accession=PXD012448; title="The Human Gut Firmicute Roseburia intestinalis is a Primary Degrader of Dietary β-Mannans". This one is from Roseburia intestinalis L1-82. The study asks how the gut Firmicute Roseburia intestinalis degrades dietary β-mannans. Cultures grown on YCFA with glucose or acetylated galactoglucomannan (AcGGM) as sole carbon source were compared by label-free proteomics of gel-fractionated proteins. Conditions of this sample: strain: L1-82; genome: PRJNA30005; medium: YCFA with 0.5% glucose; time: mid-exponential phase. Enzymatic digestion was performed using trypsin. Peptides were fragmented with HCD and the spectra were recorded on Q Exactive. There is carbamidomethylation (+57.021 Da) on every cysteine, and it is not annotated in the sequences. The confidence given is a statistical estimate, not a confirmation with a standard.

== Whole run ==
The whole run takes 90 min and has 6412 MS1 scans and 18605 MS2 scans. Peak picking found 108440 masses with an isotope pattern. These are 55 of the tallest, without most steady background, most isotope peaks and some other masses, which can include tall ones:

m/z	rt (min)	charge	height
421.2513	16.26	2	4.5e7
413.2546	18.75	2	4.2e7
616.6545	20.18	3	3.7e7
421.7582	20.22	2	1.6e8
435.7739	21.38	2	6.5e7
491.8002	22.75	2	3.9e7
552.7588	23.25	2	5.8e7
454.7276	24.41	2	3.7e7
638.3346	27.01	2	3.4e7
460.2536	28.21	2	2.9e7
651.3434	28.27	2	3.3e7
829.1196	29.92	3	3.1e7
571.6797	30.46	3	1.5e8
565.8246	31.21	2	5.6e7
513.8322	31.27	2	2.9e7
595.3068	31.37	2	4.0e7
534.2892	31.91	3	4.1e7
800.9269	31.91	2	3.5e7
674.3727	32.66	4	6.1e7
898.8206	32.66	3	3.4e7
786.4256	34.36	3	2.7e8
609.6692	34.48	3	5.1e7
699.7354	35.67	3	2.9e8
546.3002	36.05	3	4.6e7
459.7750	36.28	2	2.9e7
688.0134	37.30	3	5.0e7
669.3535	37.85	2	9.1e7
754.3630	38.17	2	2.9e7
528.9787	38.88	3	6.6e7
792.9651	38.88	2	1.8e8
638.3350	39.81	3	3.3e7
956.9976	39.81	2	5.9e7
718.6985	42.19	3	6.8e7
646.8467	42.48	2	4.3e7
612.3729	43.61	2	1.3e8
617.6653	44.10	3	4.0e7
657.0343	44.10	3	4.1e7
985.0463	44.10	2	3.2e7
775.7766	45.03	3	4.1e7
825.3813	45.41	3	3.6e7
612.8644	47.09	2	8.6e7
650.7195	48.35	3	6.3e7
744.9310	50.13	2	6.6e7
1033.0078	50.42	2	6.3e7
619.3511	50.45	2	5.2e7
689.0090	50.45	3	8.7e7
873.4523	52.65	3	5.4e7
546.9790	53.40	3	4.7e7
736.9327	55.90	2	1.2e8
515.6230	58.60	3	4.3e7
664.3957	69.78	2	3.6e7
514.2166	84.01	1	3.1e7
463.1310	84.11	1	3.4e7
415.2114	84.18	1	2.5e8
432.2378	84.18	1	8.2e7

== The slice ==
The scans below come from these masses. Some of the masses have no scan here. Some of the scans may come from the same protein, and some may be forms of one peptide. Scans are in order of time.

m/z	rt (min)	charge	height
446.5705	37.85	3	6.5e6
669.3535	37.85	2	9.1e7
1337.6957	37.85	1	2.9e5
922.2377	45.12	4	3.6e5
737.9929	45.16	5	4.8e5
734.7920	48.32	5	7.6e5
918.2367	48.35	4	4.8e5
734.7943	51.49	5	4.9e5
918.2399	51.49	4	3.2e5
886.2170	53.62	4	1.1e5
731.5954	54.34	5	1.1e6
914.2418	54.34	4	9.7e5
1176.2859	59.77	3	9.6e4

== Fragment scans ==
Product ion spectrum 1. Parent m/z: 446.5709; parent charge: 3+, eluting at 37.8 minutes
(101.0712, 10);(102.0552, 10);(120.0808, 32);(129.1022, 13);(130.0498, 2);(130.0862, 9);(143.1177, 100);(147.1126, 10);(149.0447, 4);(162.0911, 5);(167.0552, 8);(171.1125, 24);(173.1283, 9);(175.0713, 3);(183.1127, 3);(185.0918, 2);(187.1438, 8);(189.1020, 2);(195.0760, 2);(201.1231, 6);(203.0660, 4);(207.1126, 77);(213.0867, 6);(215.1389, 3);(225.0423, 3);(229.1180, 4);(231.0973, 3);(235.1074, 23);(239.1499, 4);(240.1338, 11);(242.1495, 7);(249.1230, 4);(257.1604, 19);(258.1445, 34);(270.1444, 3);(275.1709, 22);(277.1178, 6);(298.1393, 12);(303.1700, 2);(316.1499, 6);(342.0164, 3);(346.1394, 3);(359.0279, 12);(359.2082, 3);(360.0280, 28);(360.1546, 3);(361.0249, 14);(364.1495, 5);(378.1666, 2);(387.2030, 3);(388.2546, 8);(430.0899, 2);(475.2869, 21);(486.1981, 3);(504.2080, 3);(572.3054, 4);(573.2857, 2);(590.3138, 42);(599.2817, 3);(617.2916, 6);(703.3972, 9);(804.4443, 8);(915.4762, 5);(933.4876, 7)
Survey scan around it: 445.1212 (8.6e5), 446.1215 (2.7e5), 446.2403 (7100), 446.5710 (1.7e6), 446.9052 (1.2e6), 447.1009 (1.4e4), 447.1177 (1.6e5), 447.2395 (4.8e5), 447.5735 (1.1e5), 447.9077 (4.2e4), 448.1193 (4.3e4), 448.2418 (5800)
Fragment matches:
y1: 147.1126
y2: 275.1709
y3: 388.2546
y4: 475.2869
y5: 590.3138
y6: 703.3972
y7: 804.4443
y8: 933.4876
b2: 171.1125
b3: 258.1445
y1-H2O: 129.1022
y1-NH3: 130.0862
y2-H2O: 257.1604
y5-H2O: 572.3054
y5-NH3: 573.2857
y8-H2O: 915.4762
b3-H2O: 240.1338
b4-H2O: 387.2030
b6-H2O: 617.2916
a2: 143.1177
LS-CO internal: 173.1283
DS-CO internal: 175.0713
LS-H2O internal: 183.1127
TL-CO internal: 187.1438
LS internal: 201.1231
DS internal: 203.0660
SF-CO internal: 207.1126
ET-H2O internal: 213.0867
TL internal: 215.1389
LD internal: 229.1180
ET internal: 231.0973
SF internal: 235.1074
IQ internal: 242.1495
FE-CO internal: 249.1230
FE internal: 277.1178
LDS-H2O internal: 298.1393
LDS internal: 316.1499
SFE-H2O internal: 346.1394
FET-H2O internal: 360.1546
SFE internal: 364.1495
FET internal: 378.1666
immonium Q: 101.0712
immonium E: 102.0552
immonium F: 120.0808
Proposed sequence: GLSFETLDSIQK 0.99
Protein: Fructose-1,6-bisphosphate aldolase, class II (fba, C7G5D8)

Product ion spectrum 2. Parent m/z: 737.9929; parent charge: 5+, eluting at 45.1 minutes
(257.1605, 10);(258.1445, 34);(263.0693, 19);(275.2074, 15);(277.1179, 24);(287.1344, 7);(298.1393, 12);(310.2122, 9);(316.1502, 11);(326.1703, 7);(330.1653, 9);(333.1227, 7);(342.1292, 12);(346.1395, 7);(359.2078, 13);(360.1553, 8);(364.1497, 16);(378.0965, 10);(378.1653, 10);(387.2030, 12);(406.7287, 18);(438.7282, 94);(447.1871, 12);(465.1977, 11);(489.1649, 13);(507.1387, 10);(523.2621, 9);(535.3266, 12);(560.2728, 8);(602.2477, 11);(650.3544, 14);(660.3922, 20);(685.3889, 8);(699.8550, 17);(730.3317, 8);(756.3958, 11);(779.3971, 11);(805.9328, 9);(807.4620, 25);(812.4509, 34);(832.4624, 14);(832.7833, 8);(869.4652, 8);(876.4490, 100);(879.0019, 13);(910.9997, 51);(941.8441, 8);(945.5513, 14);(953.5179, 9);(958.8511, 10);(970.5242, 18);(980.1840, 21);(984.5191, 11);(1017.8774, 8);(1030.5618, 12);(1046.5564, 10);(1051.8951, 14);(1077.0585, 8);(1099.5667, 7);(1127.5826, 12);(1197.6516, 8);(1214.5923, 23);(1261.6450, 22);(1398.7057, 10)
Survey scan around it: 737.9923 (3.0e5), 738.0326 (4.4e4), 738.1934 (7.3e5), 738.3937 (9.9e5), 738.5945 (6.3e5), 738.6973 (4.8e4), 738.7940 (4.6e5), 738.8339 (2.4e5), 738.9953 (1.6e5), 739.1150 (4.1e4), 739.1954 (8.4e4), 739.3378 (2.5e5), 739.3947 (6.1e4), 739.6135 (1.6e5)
Fragment matches:
y2: 275.2074
y4: 535.3266
y5: 650.3544
y6: 779.3971
y7: 876.4490
y7^2+: 438.7282
y9: 1046.5564
y12: 1261.6450
y13: 1398.7057
y13^2+: 699.8550
y14^2+: 756.3958
y15^2+: 805.9328
y17^2+: 910.9997
y18^2+: 984.5191
y20^2+: 1077.0585
y21^2+: 1127.5826
y26^3+: 941.8441
y27^3+: 980.1840
y28^3+: 1017.8774
b3: 258.1445
y7-CH4SO: 812.4509
y7-CH4SO^2+: 406.7287
y12-CH4SO: 1197.6516
y17-CH4SO^2+: 879.0019
b4-H2O: 387.2030
QK internal: 257.1605
DM[Oxidation] internal: 263.0693
FE internal: 277.1179
TGQ internal: 287.1344
LDS-H2O internal: 298.1393
PLV internal: 310.2122
LDS internal: 316.1502
TLD internal: 330.1653
GQM[Oxidation] internal: 333.1227
PED internal: 342.1292
SFE-H2O internal: 346.1395
FET-H2O internal: 360.1553
SFE internal: 364.1497
FET internal: 378.1653
SFET internal: 465.1977
PEDM[Oxidation] internal: 489.1649
PEDM[Oxidation]I internal: 602.2477
Proposed sequence: GLSFETLDSIQKLTGQM[Oxidation]PLVLHGGTGIPEDM[Oxidation]IKK 0.99
Protein: Fructose-1,6-bisphosphate aldolase, class II (fba, C7G5D8)

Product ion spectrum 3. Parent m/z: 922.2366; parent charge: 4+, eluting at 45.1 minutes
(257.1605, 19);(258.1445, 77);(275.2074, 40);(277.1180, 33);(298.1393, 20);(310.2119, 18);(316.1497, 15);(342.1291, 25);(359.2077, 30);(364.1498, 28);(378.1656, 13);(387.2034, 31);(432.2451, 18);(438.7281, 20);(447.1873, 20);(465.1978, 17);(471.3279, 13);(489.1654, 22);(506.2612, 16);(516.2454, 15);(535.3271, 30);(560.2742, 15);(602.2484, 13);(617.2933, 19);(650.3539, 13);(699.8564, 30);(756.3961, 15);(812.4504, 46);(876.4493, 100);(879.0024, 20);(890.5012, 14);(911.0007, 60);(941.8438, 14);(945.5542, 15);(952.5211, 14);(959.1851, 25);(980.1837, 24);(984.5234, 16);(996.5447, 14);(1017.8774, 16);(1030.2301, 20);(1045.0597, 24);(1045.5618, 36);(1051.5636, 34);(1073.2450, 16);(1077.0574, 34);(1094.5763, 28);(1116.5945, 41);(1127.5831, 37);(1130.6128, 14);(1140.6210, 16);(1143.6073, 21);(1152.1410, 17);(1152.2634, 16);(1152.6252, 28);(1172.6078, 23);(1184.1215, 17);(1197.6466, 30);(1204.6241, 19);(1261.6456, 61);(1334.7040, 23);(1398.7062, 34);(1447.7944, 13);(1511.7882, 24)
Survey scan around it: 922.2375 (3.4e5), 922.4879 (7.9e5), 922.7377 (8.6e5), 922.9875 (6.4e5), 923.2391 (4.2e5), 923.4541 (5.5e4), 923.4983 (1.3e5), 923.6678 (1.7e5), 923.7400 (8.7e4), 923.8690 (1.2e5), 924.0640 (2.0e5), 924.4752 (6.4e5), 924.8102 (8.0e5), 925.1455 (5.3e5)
Same neutral mass as scan 2, in a different charge state and at about the same time. Shared peaks include that scan's y14^2+, y17^2+, y18^2+, y20^2+, y21^2+, y26^3+, y27^3+ and y28^3+.
Fragment matches:
y2: 275.2074
y4: 535.3271
y5: 650.3539
y7: 876.4493
y7^2+: 438.7281
y11: 1204.6241
y12: 1261.6456
y13: 1398.7062
y13^2+: 699.8564
y14: 1511.7882
y14^2+: 756.3961
y17^2+: 911.0007
y18^2+: 984.5234
y20^2+: 1077.0574
y21^2+: 1127.5831
y22^2+: 1184.1215
y26^3+: 941.8438
y27^3+: 980.1837
y28^3+: 1017.8774
y29^3+: 1051.5636
y30^3+: 1094.5763
y31^3+: 1143.6073
y32^3+: 1172.6078
b3: 258.1445
y4-CH4SO: 471.3279
y7-CH4SO: 812.4504
y11-CH4SO: 1140.6210
y12-CH4SO: 1197.6466
y13-CH4SO: 1334.7040
y14-CH4SO: 1447.7944
y17-CH4SO^2+: 879.0024
y18-CH4SO^2+: 952.5211
y20-CH4SO^2+: 1045.0597
b4-H2O: 387.2034
b5-H2O: 516.2454
b6-H2O: 617.2933
QK internal: 257.1605
FE internal: 277.1180
LDS-H2O internal: 298.1393
PLV internal: 310.2119
LDS internal: 316.1497
PED internal: 342.1291
SFE internal: 364.1498
FET internal: 378.1656
SFET internal: 465.1978
PEDM[Oxidation] internal: 489.1654
PEDM[Oxidation]I internal: 602.2484
y20-CH4SO^2+ iso1: 1045.5618
Proposed sequence: GLSFETLDSIQKLTGQM[Oxidation]PLVLHGGTGIPEDM[Oxidation]IKK 0.99
Protein: Fructose-1,6-bisphosphate aldolase, class II (fba, C7G5D8)

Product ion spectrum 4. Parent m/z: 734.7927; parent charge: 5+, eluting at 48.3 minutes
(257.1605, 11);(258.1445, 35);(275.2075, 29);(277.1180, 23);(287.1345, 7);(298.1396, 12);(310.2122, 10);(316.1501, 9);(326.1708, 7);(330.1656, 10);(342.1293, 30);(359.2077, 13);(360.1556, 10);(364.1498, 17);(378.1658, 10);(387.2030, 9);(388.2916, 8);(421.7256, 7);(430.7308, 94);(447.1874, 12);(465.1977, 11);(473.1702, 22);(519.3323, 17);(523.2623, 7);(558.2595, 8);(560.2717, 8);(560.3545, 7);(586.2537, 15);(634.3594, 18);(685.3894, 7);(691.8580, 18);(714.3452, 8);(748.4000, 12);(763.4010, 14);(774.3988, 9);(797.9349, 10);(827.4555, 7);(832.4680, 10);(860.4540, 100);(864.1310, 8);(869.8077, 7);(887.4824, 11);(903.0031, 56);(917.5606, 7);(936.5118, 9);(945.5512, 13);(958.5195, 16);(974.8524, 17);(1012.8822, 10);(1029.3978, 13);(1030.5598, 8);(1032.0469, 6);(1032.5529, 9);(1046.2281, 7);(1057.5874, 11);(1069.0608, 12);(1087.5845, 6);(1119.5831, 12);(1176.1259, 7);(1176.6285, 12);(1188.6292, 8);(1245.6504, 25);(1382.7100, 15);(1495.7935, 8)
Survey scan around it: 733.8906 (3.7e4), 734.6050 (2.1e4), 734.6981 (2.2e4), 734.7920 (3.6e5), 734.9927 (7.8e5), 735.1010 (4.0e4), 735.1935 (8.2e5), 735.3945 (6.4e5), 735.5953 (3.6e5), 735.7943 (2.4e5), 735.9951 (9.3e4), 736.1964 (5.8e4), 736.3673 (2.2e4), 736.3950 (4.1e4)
Against scan 3, this peptide measures about 15.99 Da lighter. Shared peaks include scan 3's b3 and y2. Shifted by that mass, divided by the ion's charge: that scan's y4 to 519.3323, y5 to 634.3594, y7 to 860.4540, y7^2+ to 430.7308, y11 to 1188.6292.
Fragment matches:
y2: 275.2075
y3: 388.2916
y4: 519.3323
y5: 634.3594
y6: 763.4010
y7: 860.4540
y7^2+: 430.7308
y9: 1030.5598
y11: 1188.6292
y12: 1245.6504
y13: 1382.7100
y13^2+: 691.8580
y14: 1495.7935
y15^2+: 797.9349
y17^2+: 903.0031
y20^2+: 1069.0608
y21^2+: 1119.5831
y22^2+: 1176.1259
y24^3+: 869.8077
y26^3+: 936.5118
y27^3+: 974.8524
y29^3+: 1046.2281
b3: 258.1445
y7-H2O^2+: 421.7256
y21-CH4SO^2+: 1087.5845
b4-H2O: 387.2030
QK internal: 257.1605
FE internal: 277.1180
TGQ internal: 287.1345
LDS-H2O internal: 298.1396
PLV internal: 310.2122
LDS internal: 316.1501
TLD internal: 330.1656
PED internal: 342.1293
DMI internal: 360.1556
SFE internal: 364.1498
FET internal: 378.1658
SFET internal: 465.1977
PEDM internal: 473.1702
PLVLH internal: 560.3545
PEDMI internal: 586.2537
PEDMIK internal: 714.3452
y22^2+ iso1: 1176.6285
Proposed sequence: GLSFETLDSIQKLTGQM[Oxidation]PLVLHGGTGIPEDMIKK 0.99
Protein: Fructose-1,6-bisphosphate aldolase, class II (fba, C7G5D8)

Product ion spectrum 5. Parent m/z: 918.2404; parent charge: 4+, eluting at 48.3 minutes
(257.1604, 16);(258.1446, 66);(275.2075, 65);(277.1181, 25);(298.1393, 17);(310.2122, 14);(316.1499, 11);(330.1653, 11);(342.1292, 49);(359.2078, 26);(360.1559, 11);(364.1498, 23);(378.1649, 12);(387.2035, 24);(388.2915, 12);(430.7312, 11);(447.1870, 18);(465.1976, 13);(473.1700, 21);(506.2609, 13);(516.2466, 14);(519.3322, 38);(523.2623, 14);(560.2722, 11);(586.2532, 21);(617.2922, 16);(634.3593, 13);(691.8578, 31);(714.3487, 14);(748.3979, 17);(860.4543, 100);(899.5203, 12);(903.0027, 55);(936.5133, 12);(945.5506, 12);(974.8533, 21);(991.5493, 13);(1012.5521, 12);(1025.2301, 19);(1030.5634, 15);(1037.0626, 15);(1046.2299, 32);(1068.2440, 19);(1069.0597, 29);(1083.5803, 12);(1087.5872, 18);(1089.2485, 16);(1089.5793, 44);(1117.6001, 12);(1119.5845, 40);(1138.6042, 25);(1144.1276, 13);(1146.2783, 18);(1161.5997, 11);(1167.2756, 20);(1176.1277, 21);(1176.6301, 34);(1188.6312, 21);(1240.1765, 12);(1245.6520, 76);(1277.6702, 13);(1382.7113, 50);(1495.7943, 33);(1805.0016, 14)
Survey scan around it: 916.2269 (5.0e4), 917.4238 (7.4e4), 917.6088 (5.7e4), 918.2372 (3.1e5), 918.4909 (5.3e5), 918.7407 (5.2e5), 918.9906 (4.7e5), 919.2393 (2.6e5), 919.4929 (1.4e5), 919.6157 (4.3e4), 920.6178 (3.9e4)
Same neutral mass as scan 4, in a different charge state and at about the same time. Shared peaks include that scan's y14, y17^2+, y20^2+, y21^2+, y22^2+, y26^3+, y27^3+ and y29^3+.
Fragment matches:
y2: 275.2075
y3: 388.2915
y4: 519.3322
y5: 634.3593
y7: 860.4543
y7^2+: 430.7312
y9: 1030.5634
y11: 1188.6312
y12: 1245.6520
y13: 1382.7113
y13^2+: 691.8578
y14: 1495.7943
y17: 1805.0016
y17^2+: 903.0027
y20^2+: 1069.0597
y21^2+: 1119.5845
y22^2+: 1176.1277
y23^2+: 1240.1765
y26^3+: 936.5133
y27^3+: 974.8533
y28^3+: 1012.5521
y29^3+: 1046.2299
y30^3+: 1089.2485
y32^3+: 1167.2756
b3: 258.1446
y20-CH4SO^2+: 1037.0626
y21-CH4SO^2+: 1087.5872
y22-CH4SO^2+: 1144.1276
b4-H2O: 387.2035
b5-H2O: 516.2466
b6-H2O: 617.2922
QK internal: 257.1604
FE internal: 277.1181
LDS-H2O internal: 298.1393
PLV internal: 310.2122
LDS internal: 316.1499
TLD internal: 330.1653
PED internal: 342.1292
DMI internal: 360.1559
SFE internal: 364.1498
FET internal: 378.1649
SFET internal: 465.1976
PEDM internal: 473.1700
PEDMI internal: 586.2532
PEDMIK internal: 714.3487
y30^3+ iso1: 1089.5793
y22^2+ iso1: 1176.6301
Proposed sequence: GLSFETLDSIQKLTGQM[Oxidation]PLVLHGGTGIPEDMIKK 0.99
Protein: Fructose-1,6-bisphosphate aldolase, class II (fba, C7G5D8)

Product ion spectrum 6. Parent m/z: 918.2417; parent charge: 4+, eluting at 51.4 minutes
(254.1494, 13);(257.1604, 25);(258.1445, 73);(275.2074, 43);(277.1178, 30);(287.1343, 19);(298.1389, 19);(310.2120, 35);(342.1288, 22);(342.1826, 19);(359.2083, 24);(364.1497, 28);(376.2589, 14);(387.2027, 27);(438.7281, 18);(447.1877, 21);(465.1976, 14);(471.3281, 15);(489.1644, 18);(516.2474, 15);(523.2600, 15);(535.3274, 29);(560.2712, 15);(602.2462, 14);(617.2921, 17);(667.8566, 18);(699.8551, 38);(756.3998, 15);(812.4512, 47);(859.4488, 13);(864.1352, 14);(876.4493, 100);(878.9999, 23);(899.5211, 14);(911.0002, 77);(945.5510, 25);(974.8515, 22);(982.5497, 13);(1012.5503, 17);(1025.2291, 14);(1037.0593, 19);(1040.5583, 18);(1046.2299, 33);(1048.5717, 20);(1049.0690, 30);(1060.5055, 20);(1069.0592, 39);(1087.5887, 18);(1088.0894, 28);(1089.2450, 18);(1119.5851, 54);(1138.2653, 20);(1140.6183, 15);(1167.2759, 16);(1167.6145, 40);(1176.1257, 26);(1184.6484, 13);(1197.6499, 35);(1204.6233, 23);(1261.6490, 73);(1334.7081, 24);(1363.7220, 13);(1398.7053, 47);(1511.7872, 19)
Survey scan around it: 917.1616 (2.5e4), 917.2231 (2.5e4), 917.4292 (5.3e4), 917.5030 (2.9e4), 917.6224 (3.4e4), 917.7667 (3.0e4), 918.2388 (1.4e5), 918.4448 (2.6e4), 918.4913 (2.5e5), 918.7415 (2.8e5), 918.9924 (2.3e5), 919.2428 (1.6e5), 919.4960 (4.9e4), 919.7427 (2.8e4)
Same precursor as scan 5, but 3 min later. A modification may sit on another residue here, which would move the fragments between the two sites. Shared peaks include scan 5's y20^2+, y21^2+, y22^2+, y27^3+, y28^3+, y29^3+, y30^3+ and y32^3+.
Fragment matches:
y2: 275.2074
y4: 535.3274
y7: 876.4493
y7^2+: 438.7281
y11: 1204.6233
y12: 1261.6490
y13: 1398.7053
y13^2+: 699.8551
y14: 1511.7872
y14^2+: 756.3998
y17^2+: 911.0002
y19^2+: 1040.5583
y20^2+: 1069.0592
y21^2+: 1119.5851
y22^2+: 1176.1257
y27^3+: 974.8515
y28^3+: 1012.5503
y29^3+: 1046.2299
y30^3+: 1089.2450
y31^3+: 1138.2653
y32^3+: 1167.2759
b3: 258.1445
y4-CH4SO: 471.3281
y7-CH4SO: 812.4512
y9-CH4SO: 982.5497
y11-CH4SO: 1140.6183
y12-CH4SO: 1197.6499
y13-CH4SO: 1334.7081
y13-CH4SO^2+: 667.8566
y17-CH4SO^2+: 878.9999
y20-CH4SO^2+: 1037.0593
y21-CH4SO^2+: 1087.5887
y22-NH3^2+: 1167.6145
b4-H2O: 387.2027
b5-H2O: 516.2474
b6-H2O: 617.2921
QK internal: 257.1604
FE internal: 277.1178
TGQ internal: 287.1343
PLV internal: 310.2120
PED internal: 342.1288
MPL internal: 342.1826
SFE internal: 364.1497
SFET internal: 465.1976
PEDM[Oxidation] internal: 489.1644
PEDM[Oxidation]I internal: 602.2462
y21-CH4SO^2+ iso1: 1088.0894
Proposed sequence: GLSFETLDSIQKLTGQMPLVLHGGTGIPEDM[Oxidation]IKK 0.99
Protein: Fructose-1,6-bisphosphate aldolase, class II (fba, C7G5D8)

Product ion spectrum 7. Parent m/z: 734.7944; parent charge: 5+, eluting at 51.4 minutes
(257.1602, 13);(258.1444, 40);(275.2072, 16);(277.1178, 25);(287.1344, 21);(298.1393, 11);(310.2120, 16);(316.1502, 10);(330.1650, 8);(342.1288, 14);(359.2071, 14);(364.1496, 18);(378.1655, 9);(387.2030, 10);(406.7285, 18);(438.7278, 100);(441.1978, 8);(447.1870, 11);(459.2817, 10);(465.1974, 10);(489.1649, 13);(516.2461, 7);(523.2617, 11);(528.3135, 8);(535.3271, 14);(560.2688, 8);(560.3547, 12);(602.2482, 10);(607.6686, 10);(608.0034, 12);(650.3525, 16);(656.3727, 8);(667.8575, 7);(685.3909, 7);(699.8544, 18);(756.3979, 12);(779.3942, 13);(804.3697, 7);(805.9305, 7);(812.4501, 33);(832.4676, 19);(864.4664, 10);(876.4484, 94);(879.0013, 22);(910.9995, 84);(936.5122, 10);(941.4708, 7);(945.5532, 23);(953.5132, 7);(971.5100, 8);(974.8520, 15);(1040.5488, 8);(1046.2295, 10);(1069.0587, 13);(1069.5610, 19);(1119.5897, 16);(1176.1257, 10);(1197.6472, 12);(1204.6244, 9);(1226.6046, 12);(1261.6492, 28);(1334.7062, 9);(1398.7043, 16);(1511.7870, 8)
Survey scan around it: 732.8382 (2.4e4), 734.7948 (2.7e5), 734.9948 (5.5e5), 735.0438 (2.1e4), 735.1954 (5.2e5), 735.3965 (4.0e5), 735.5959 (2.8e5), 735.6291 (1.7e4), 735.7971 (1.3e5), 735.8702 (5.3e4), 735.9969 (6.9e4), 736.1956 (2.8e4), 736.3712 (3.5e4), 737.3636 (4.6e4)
Same neutral mass as scan 6, in a different charge state and at about the same time. Recurring here: scan 6's y14^2+, y17^2+, y19^2+, y20^2+, y21^2+, y22^2+, y27^3+ and y29^3+.
Fragment matches:
y2: 275.2072
y4: 535.3271
y5: 650.3525
y6: 779.3942
y7: 876.4484
y7^2+: 438.7278
y11: 1204.6244
y12: 1261.6492
y13: 1398.7043
y13^2+: 699.8544
y14: 1511.7870
y14^2+: 756.3979
y15^2+: 805.9305
y17^2+: 910.9995
y17^3+: 607.6686
y19^2+: 1040.5488
y20^2+: 1069.0587
y21^2+: 1119.5897
y22^2+: 1176.1257
y26^3+: 936.5122
y27^3+: 974.8520
y29^3+: 1046.2295
b3: 258.1444
y7-CH4SO: 812.4501
y7-CH4SO^2+: 406.7285
y12-CH4SO: 1197.6472
y13-CH4SO: 1334.7062
y13-CH4SO^2+: 667.8575
y17-CH4SO^2+: 879.0013
b4-H2O: 387.2030
b5-H2O: 516.2461
QK internal: 257.1602
FE internal: 277.1178
TGQ internal: 287.1344
LDS-H2O internal: 298.1393
PLV internal: 310.2120
LDS internal: 316.1502
TLD internal: 330.1650
PED internal: 342.1288
SFE internal: 364.1496
FET internal: 378.1655
SFET internal: 465.1974
PEDM[Oxidation] internal: 489.1649
PLVLH internal: 560.3547
PEDM[Oxidation]I internal: 602.2482
y17^3+ iso1: 608.0034
y20^2+ iso1: 1069.5610
Proposed sequence: GLSFETLDSIQKLTGQMPLVLHGGTGIPEDM[Oxidation]IKK 0.99
Protein: Fructose-1,6-bisphosphate aldolase, class II (fba, C7G5D8)

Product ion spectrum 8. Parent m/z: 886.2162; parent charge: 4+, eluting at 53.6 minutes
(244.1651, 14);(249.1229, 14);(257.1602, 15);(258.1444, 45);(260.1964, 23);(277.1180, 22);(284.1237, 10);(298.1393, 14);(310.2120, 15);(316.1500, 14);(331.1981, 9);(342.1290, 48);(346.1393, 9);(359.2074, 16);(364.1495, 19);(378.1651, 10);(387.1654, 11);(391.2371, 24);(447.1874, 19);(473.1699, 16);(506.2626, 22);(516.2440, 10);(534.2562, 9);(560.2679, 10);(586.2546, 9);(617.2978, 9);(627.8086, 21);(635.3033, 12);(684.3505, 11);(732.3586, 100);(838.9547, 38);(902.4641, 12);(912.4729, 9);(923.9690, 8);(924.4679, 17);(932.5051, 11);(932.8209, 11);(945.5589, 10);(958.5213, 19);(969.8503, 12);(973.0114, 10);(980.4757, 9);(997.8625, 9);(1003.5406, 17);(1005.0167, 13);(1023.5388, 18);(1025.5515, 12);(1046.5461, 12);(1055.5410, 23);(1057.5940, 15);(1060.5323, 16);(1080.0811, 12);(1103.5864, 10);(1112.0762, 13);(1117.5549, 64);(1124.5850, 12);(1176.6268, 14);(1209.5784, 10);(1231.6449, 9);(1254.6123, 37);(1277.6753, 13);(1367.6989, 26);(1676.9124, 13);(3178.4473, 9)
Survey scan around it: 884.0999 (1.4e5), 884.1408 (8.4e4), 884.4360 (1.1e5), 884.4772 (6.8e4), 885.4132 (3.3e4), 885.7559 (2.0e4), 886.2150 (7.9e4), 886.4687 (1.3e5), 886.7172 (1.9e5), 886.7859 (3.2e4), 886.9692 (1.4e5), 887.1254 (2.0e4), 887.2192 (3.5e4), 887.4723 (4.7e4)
Relative to scan 4, this peptide measures about 128.09 Da lighter. Recurring here: that scan's b3. Moved by the same mass: that scan's y3 to 260.1964 (y2 here), y4 to 391.2371 (y3 here), y5 to 506.2626 (y4 here), y7 to 732.3586 (y6 here), y9 to 902.4641 (y8 here).
Fragment matches:
y2: 260.1964
y3: 391.2371
y4: 506.2626
y6: 732.3586
y8: 902.4641
y10: 1060.5323
y11: 1117.5549
y12: 1254.6123
y12^2+: 627.8086
y13: 1367.6989
y13^2+: 684.3505
y16: 1676.9124
y16^2+: 838.9547
y17^2+: 912.4729
y19^2+: 1005.0167
y20^2+: 1055.5410
y21^2+: 1112.0762
y29^3+: 1046.5461
y31^3+: 1124.5850
b3: 258.1444
b5: 534.2562
b6: 635.3033
b28^3+: 969.8503
y19-CH4SO^2+: 973.0114
y20-CH4SO^2+: 1023.5388
y21-CH4SO^2+: 1080.0811
y23-NH3^2+: 1231.6449
b5-H2O: 516.2440
b6-H2O: 617.2978
b17-H2O^2+: 924.4679
FE-CO internal: 249.1229
QK internal: 257.1602
FE internal: 277.1180
LDS-H2O internal: 298.1393
PLV internal: 310.2120
LDS internal: 316.1500
PED internal: 342.1290
SFE-H2O internal: 346.1393
SFE internal: 364.1495
FET internal: 378.1651
PEDM internal: 473.1699
PEDMI internal: 586.2546
Proposed sequence: GLSFETLDSIQKLTGQM[Oxidation]PLVLHGGTGIPEDMIK 0.99
Protein: Fructose-1,6-bisphosphate aldolase, class II (fba, C7G5D8)

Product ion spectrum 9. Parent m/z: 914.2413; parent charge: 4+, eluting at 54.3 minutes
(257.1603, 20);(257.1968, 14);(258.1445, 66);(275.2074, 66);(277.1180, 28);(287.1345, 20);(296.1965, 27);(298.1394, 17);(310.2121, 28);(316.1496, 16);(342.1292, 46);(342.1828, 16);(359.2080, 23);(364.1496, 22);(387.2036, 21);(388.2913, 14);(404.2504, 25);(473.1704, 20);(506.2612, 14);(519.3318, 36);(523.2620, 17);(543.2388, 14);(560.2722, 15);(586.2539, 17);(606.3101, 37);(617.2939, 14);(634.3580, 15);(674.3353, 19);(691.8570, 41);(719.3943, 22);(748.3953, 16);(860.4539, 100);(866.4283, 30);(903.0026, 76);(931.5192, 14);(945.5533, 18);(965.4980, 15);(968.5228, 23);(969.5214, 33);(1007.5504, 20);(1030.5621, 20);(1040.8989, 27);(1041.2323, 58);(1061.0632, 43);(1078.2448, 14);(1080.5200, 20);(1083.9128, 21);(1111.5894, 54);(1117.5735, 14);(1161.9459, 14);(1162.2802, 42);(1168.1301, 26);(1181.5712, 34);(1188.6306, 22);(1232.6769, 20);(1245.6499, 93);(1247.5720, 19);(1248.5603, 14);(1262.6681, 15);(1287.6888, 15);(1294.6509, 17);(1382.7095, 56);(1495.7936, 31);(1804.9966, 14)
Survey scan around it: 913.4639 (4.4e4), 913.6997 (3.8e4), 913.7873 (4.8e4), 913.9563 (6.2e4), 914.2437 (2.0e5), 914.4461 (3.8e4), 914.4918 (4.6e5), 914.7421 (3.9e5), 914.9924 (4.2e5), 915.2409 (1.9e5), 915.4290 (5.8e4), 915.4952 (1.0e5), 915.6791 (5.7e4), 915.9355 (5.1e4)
Compared with scan 4, the neutral mass is about 15.99 Da lighter. Recurring here: that scan's y7, y9, y11, y12, y13, y13^2+, y14 and y17^2+. Moved by the same mass, divided by the ion's charge: that scan's y20^2+ to 1061.0632, y21^2+ to 1111.5894, y22^2+ to 1168.1301, y27^3+ to 969.5214, y29^3+ to 1040.8989.
Fragment matches:
y2: 275.2074
y3: 388.2913
y4: 519.3318
y5: 634.3580
y7: 860.4539
y9: 1030.5621
y11: 1188.6306
y12: 1245.6499
y13: 1382.7095
y13^2+: 691.8570
y14: 1495.7936
y17: 1804.9966
y17^2+: 903.0026
y18^2+: 968.5228
y20^2+: 1061.0632
y21^2+: 1111.5894
y22^2+: 1168.1301
y27^3+: 969.5214
y29^3+: 1040.8989
y30^3+: 1083.9128
y32^3+: 1161.9459
b3: 258.1445
y2-H2O: 257.1968
y24-NH3^2+: 1287.6888
b4-H2O: 387.2036
b6-H2O: 617.2939
QK internal: 257.1603
FE internal: 277.1180
TGQ internal: 287.1345
LDS-H2O internal: 298.1394
PLV internal: 310.2121
LDS internal: 316.1496
PED internal: 342.1292
MPL internal: 342.1828
SFE internal: 364.1496
PEDM internal: 473.1704
PEDMI internal: 586.2539
y29^3+ iso1: 1041.2323
y32^3+ iso1: 1162.2802
Proposed sequence: GLSFETLDSIQKLTGQMPLVLHGGTGIPEDMIKK 0.99
Protein: Fructose-1,6-bisphosphate aldolase, class II (fba, C7G5D8)

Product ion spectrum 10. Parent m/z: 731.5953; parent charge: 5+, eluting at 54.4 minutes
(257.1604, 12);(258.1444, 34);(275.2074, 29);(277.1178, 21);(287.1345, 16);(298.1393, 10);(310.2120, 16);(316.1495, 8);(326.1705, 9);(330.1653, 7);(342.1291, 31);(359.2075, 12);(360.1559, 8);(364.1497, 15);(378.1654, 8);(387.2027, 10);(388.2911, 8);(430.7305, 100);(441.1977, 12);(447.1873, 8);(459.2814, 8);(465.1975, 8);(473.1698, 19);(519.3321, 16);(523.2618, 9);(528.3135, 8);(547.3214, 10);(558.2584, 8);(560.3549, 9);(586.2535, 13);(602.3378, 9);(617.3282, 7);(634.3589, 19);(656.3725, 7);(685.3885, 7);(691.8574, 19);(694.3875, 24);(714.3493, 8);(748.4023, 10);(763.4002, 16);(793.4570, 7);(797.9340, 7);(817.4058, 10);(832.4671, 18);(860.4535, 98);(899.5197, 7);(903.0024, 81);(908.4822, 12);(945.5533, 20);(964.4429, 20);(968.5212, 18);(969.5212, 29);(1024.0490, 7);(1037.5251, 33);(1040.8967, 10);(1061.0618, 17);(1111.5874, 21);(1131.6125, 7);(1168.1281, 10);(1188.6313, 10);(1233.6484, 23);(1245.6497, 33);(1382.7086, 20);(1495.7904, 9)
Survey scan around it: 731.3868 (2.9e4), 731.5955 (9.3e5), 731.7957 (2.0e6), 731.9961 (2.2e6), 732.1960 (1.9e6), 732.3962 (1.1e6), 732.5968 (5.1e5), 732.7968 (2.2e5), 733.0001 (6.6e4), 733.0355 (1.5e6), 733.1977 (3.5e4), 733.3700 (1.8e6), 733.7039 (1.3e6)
Same neutral mass as scan 9, in a different charge state and at about the same time. Shared peaks include that scan's y14, y17^2+, y18^2+, y20^2+, y21^2+, y22^2+, y27^3+ and y29^3+.
Fragment matches:
y2: 275.2074
y3: 388.2911
y4: 519.3321
y5: 634.3589
y6: 763.4002
y7: 860.4535
y7^2+: 430.7305
y10: 1131.6125
y11: 1188.6313
y12: 1245.6497
y13: 1382.7086
y13^2+: 691.8574
y14: 1495.7904
y15^2+: 797.9340
y17^2+: 903.0024
y17^3+: 602.3378
y18^2+: 968.5212
y20^2+: 1061.0618
y21^2+: 1111.5874
y22^2+: 1168.1281
y27^3+: 969.5212
y29^3+: 1040.8967
b3: 258.1444
b23^2+: 1233.6484
y5-NH3: 617.3282
b4-H2O: 387.2027
QK internal: 257.1604
FE internal: 277.1178
TGQ internal: 287.1345
LDS-H2O internal: 298.1393
PLV internal: 310.2120
LDS internal: 316.1495
TLD internal: 330.1653
PED internal: 342.1291
DMI internal: 360.1559
SFE internal: 364.1497
FET internal: 378.1654
SFET internal: 465.1975
PEDM internal: 473.1698
PLVLH internal: 560.3549
PEDMI internal: 586.2535
PEDMIK internal: 714.3493
Proposed sequence: GLSFETLDSIQKLTGQMPLVLHGGTGIPEDMIKK 0.99
Protein: Fructose-1,6-bisphosphate aldolase, class II (fba, C7G5D8)

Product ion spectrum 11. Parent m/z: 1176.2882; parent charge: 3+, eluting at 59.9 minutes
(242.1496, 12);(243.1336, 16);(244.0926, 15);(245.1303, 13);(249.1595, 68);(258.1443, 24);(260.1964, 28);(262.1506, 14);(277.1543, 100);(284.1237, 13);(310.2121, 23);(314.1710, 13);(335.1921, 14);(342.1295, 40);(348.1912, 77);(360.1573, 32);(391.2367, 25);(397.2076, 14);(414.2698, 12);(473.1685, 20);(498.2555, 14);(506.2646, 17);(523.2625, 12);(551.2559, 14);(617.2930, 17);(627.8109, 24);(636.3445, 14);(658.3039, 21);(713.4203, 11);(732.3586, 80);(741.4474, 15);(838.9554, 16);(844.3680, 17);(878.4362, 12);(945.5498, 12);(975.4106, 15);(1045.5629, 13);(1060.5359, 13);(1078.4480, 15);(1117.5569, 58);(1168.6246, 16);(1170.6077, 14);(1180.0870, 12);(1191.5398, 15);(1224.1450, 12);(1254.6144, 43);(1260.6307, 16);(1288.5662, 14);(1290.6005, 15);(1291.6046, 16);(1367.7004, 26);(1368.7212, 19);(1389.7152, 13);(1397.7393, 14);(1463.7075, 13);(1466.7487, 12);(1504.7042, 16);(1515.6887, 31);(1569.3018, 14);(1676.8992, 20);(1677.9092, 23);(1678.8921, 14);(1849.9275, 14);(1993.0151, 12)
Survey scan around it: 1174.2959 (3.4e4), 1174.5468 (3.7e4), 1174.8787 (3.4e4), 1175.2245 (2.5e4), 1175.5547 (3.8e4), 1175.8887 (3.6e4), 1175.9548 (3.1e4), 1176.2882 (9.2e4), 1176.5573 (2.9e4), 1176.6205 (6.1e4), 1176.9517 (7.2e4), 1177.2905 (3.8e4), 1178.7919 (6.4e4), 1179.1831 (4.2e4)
Fragment matches:
y2: 260.1964
y3: 391.2367
y4: 506.2646
y6: 732.3586
y10: 1060.5359
y11: 1117.5569
y12: 1254.6144
y12^2+: 627.8109
y13: 1367.7004
y14: 1466.7487
y16: 1676.8992
y16^2+: 838.9554
y19: 1993.0151
y26^2+: 1389.7152
b3: 258.1443
b17: 1849.9275
b27^2+: 1397.7393
b6-H2O: 617.2930
PLV internal: 310.2121
PED internal: 342.1295
LSF internal: 348.1912
DMI internal: 360.1573
GIPE internal: 397.2076
PEDM internal: 473.1685
y16 iso1: 1677.9092
Proposed sequence: GLSFETLDSIQKLTGQMPLVLHGGTGIPEDMIK selected as M+1 0.90
Protein: Fructose-1,6-bisphosphate aldolase, class II (fba, C7G5D8)

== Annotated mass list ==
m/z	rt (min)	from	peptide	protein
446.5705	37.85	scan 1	GLSFETLDSIQK	fba
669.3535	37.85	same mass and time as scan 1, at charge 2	GLSFETLDSIQK	fba
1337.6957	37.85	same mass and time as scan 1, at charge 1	GLSFETLDSIQK	fba
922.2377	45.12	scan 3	GLSFETLDSIQKLTGQM[Oxidation]PLVLHGGTGIPEDM[Oxidation]IKK	fba
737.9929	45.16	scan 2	GLSFETLDSIQKLTGQM[Oxidation]PLVLHGGTGIPEDM[Oxidation]IKK	fba
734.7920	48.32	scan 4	GLSFETLDSIQKLTGQM[Oxidation]PLVLHGGTGIPEDMIKK	fba
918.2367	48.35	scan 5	GLSFETLDSIQKLTGQM[Oxidation]PLVLHGGTGIPEDMIKK	fba
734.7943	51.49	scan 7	GLSFETLDSIQKLTGQMPLVLHGGTGIPEDM[Oxidation]IKK	fba
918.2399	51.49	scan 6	GLSFETLDSIQKLTGQMPLVLHGGTGIPEDM[Oxidation]IKK	fba
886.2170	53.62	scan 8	GLSFETLDSIQKLTGQM[Oxidation]PLVLHGGTGIPEDMIK	fba
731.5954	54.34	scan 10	GLSFETLDSIQKLTGQMPLVLHGGTGIPEDMIKK	fba
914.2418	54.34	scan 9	GLSFETLDSIQKLTGQMPLVLHGGTGIPEDMIKK	fba
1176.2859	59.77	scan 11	GLSFETLDSIQKLTGQMPLVLHGGTGIPEDMIK selected as M+1	fba

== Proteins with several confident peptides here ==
- Scans 1, 2, 3, 4, 5, 6, 7, 8, 9, 10 and 11: 3 peptides of Fructose-1,6-bisphosphate aldolase, class II (fba, C7G5D8). These scans cover residues 186-219 of its 288 residues.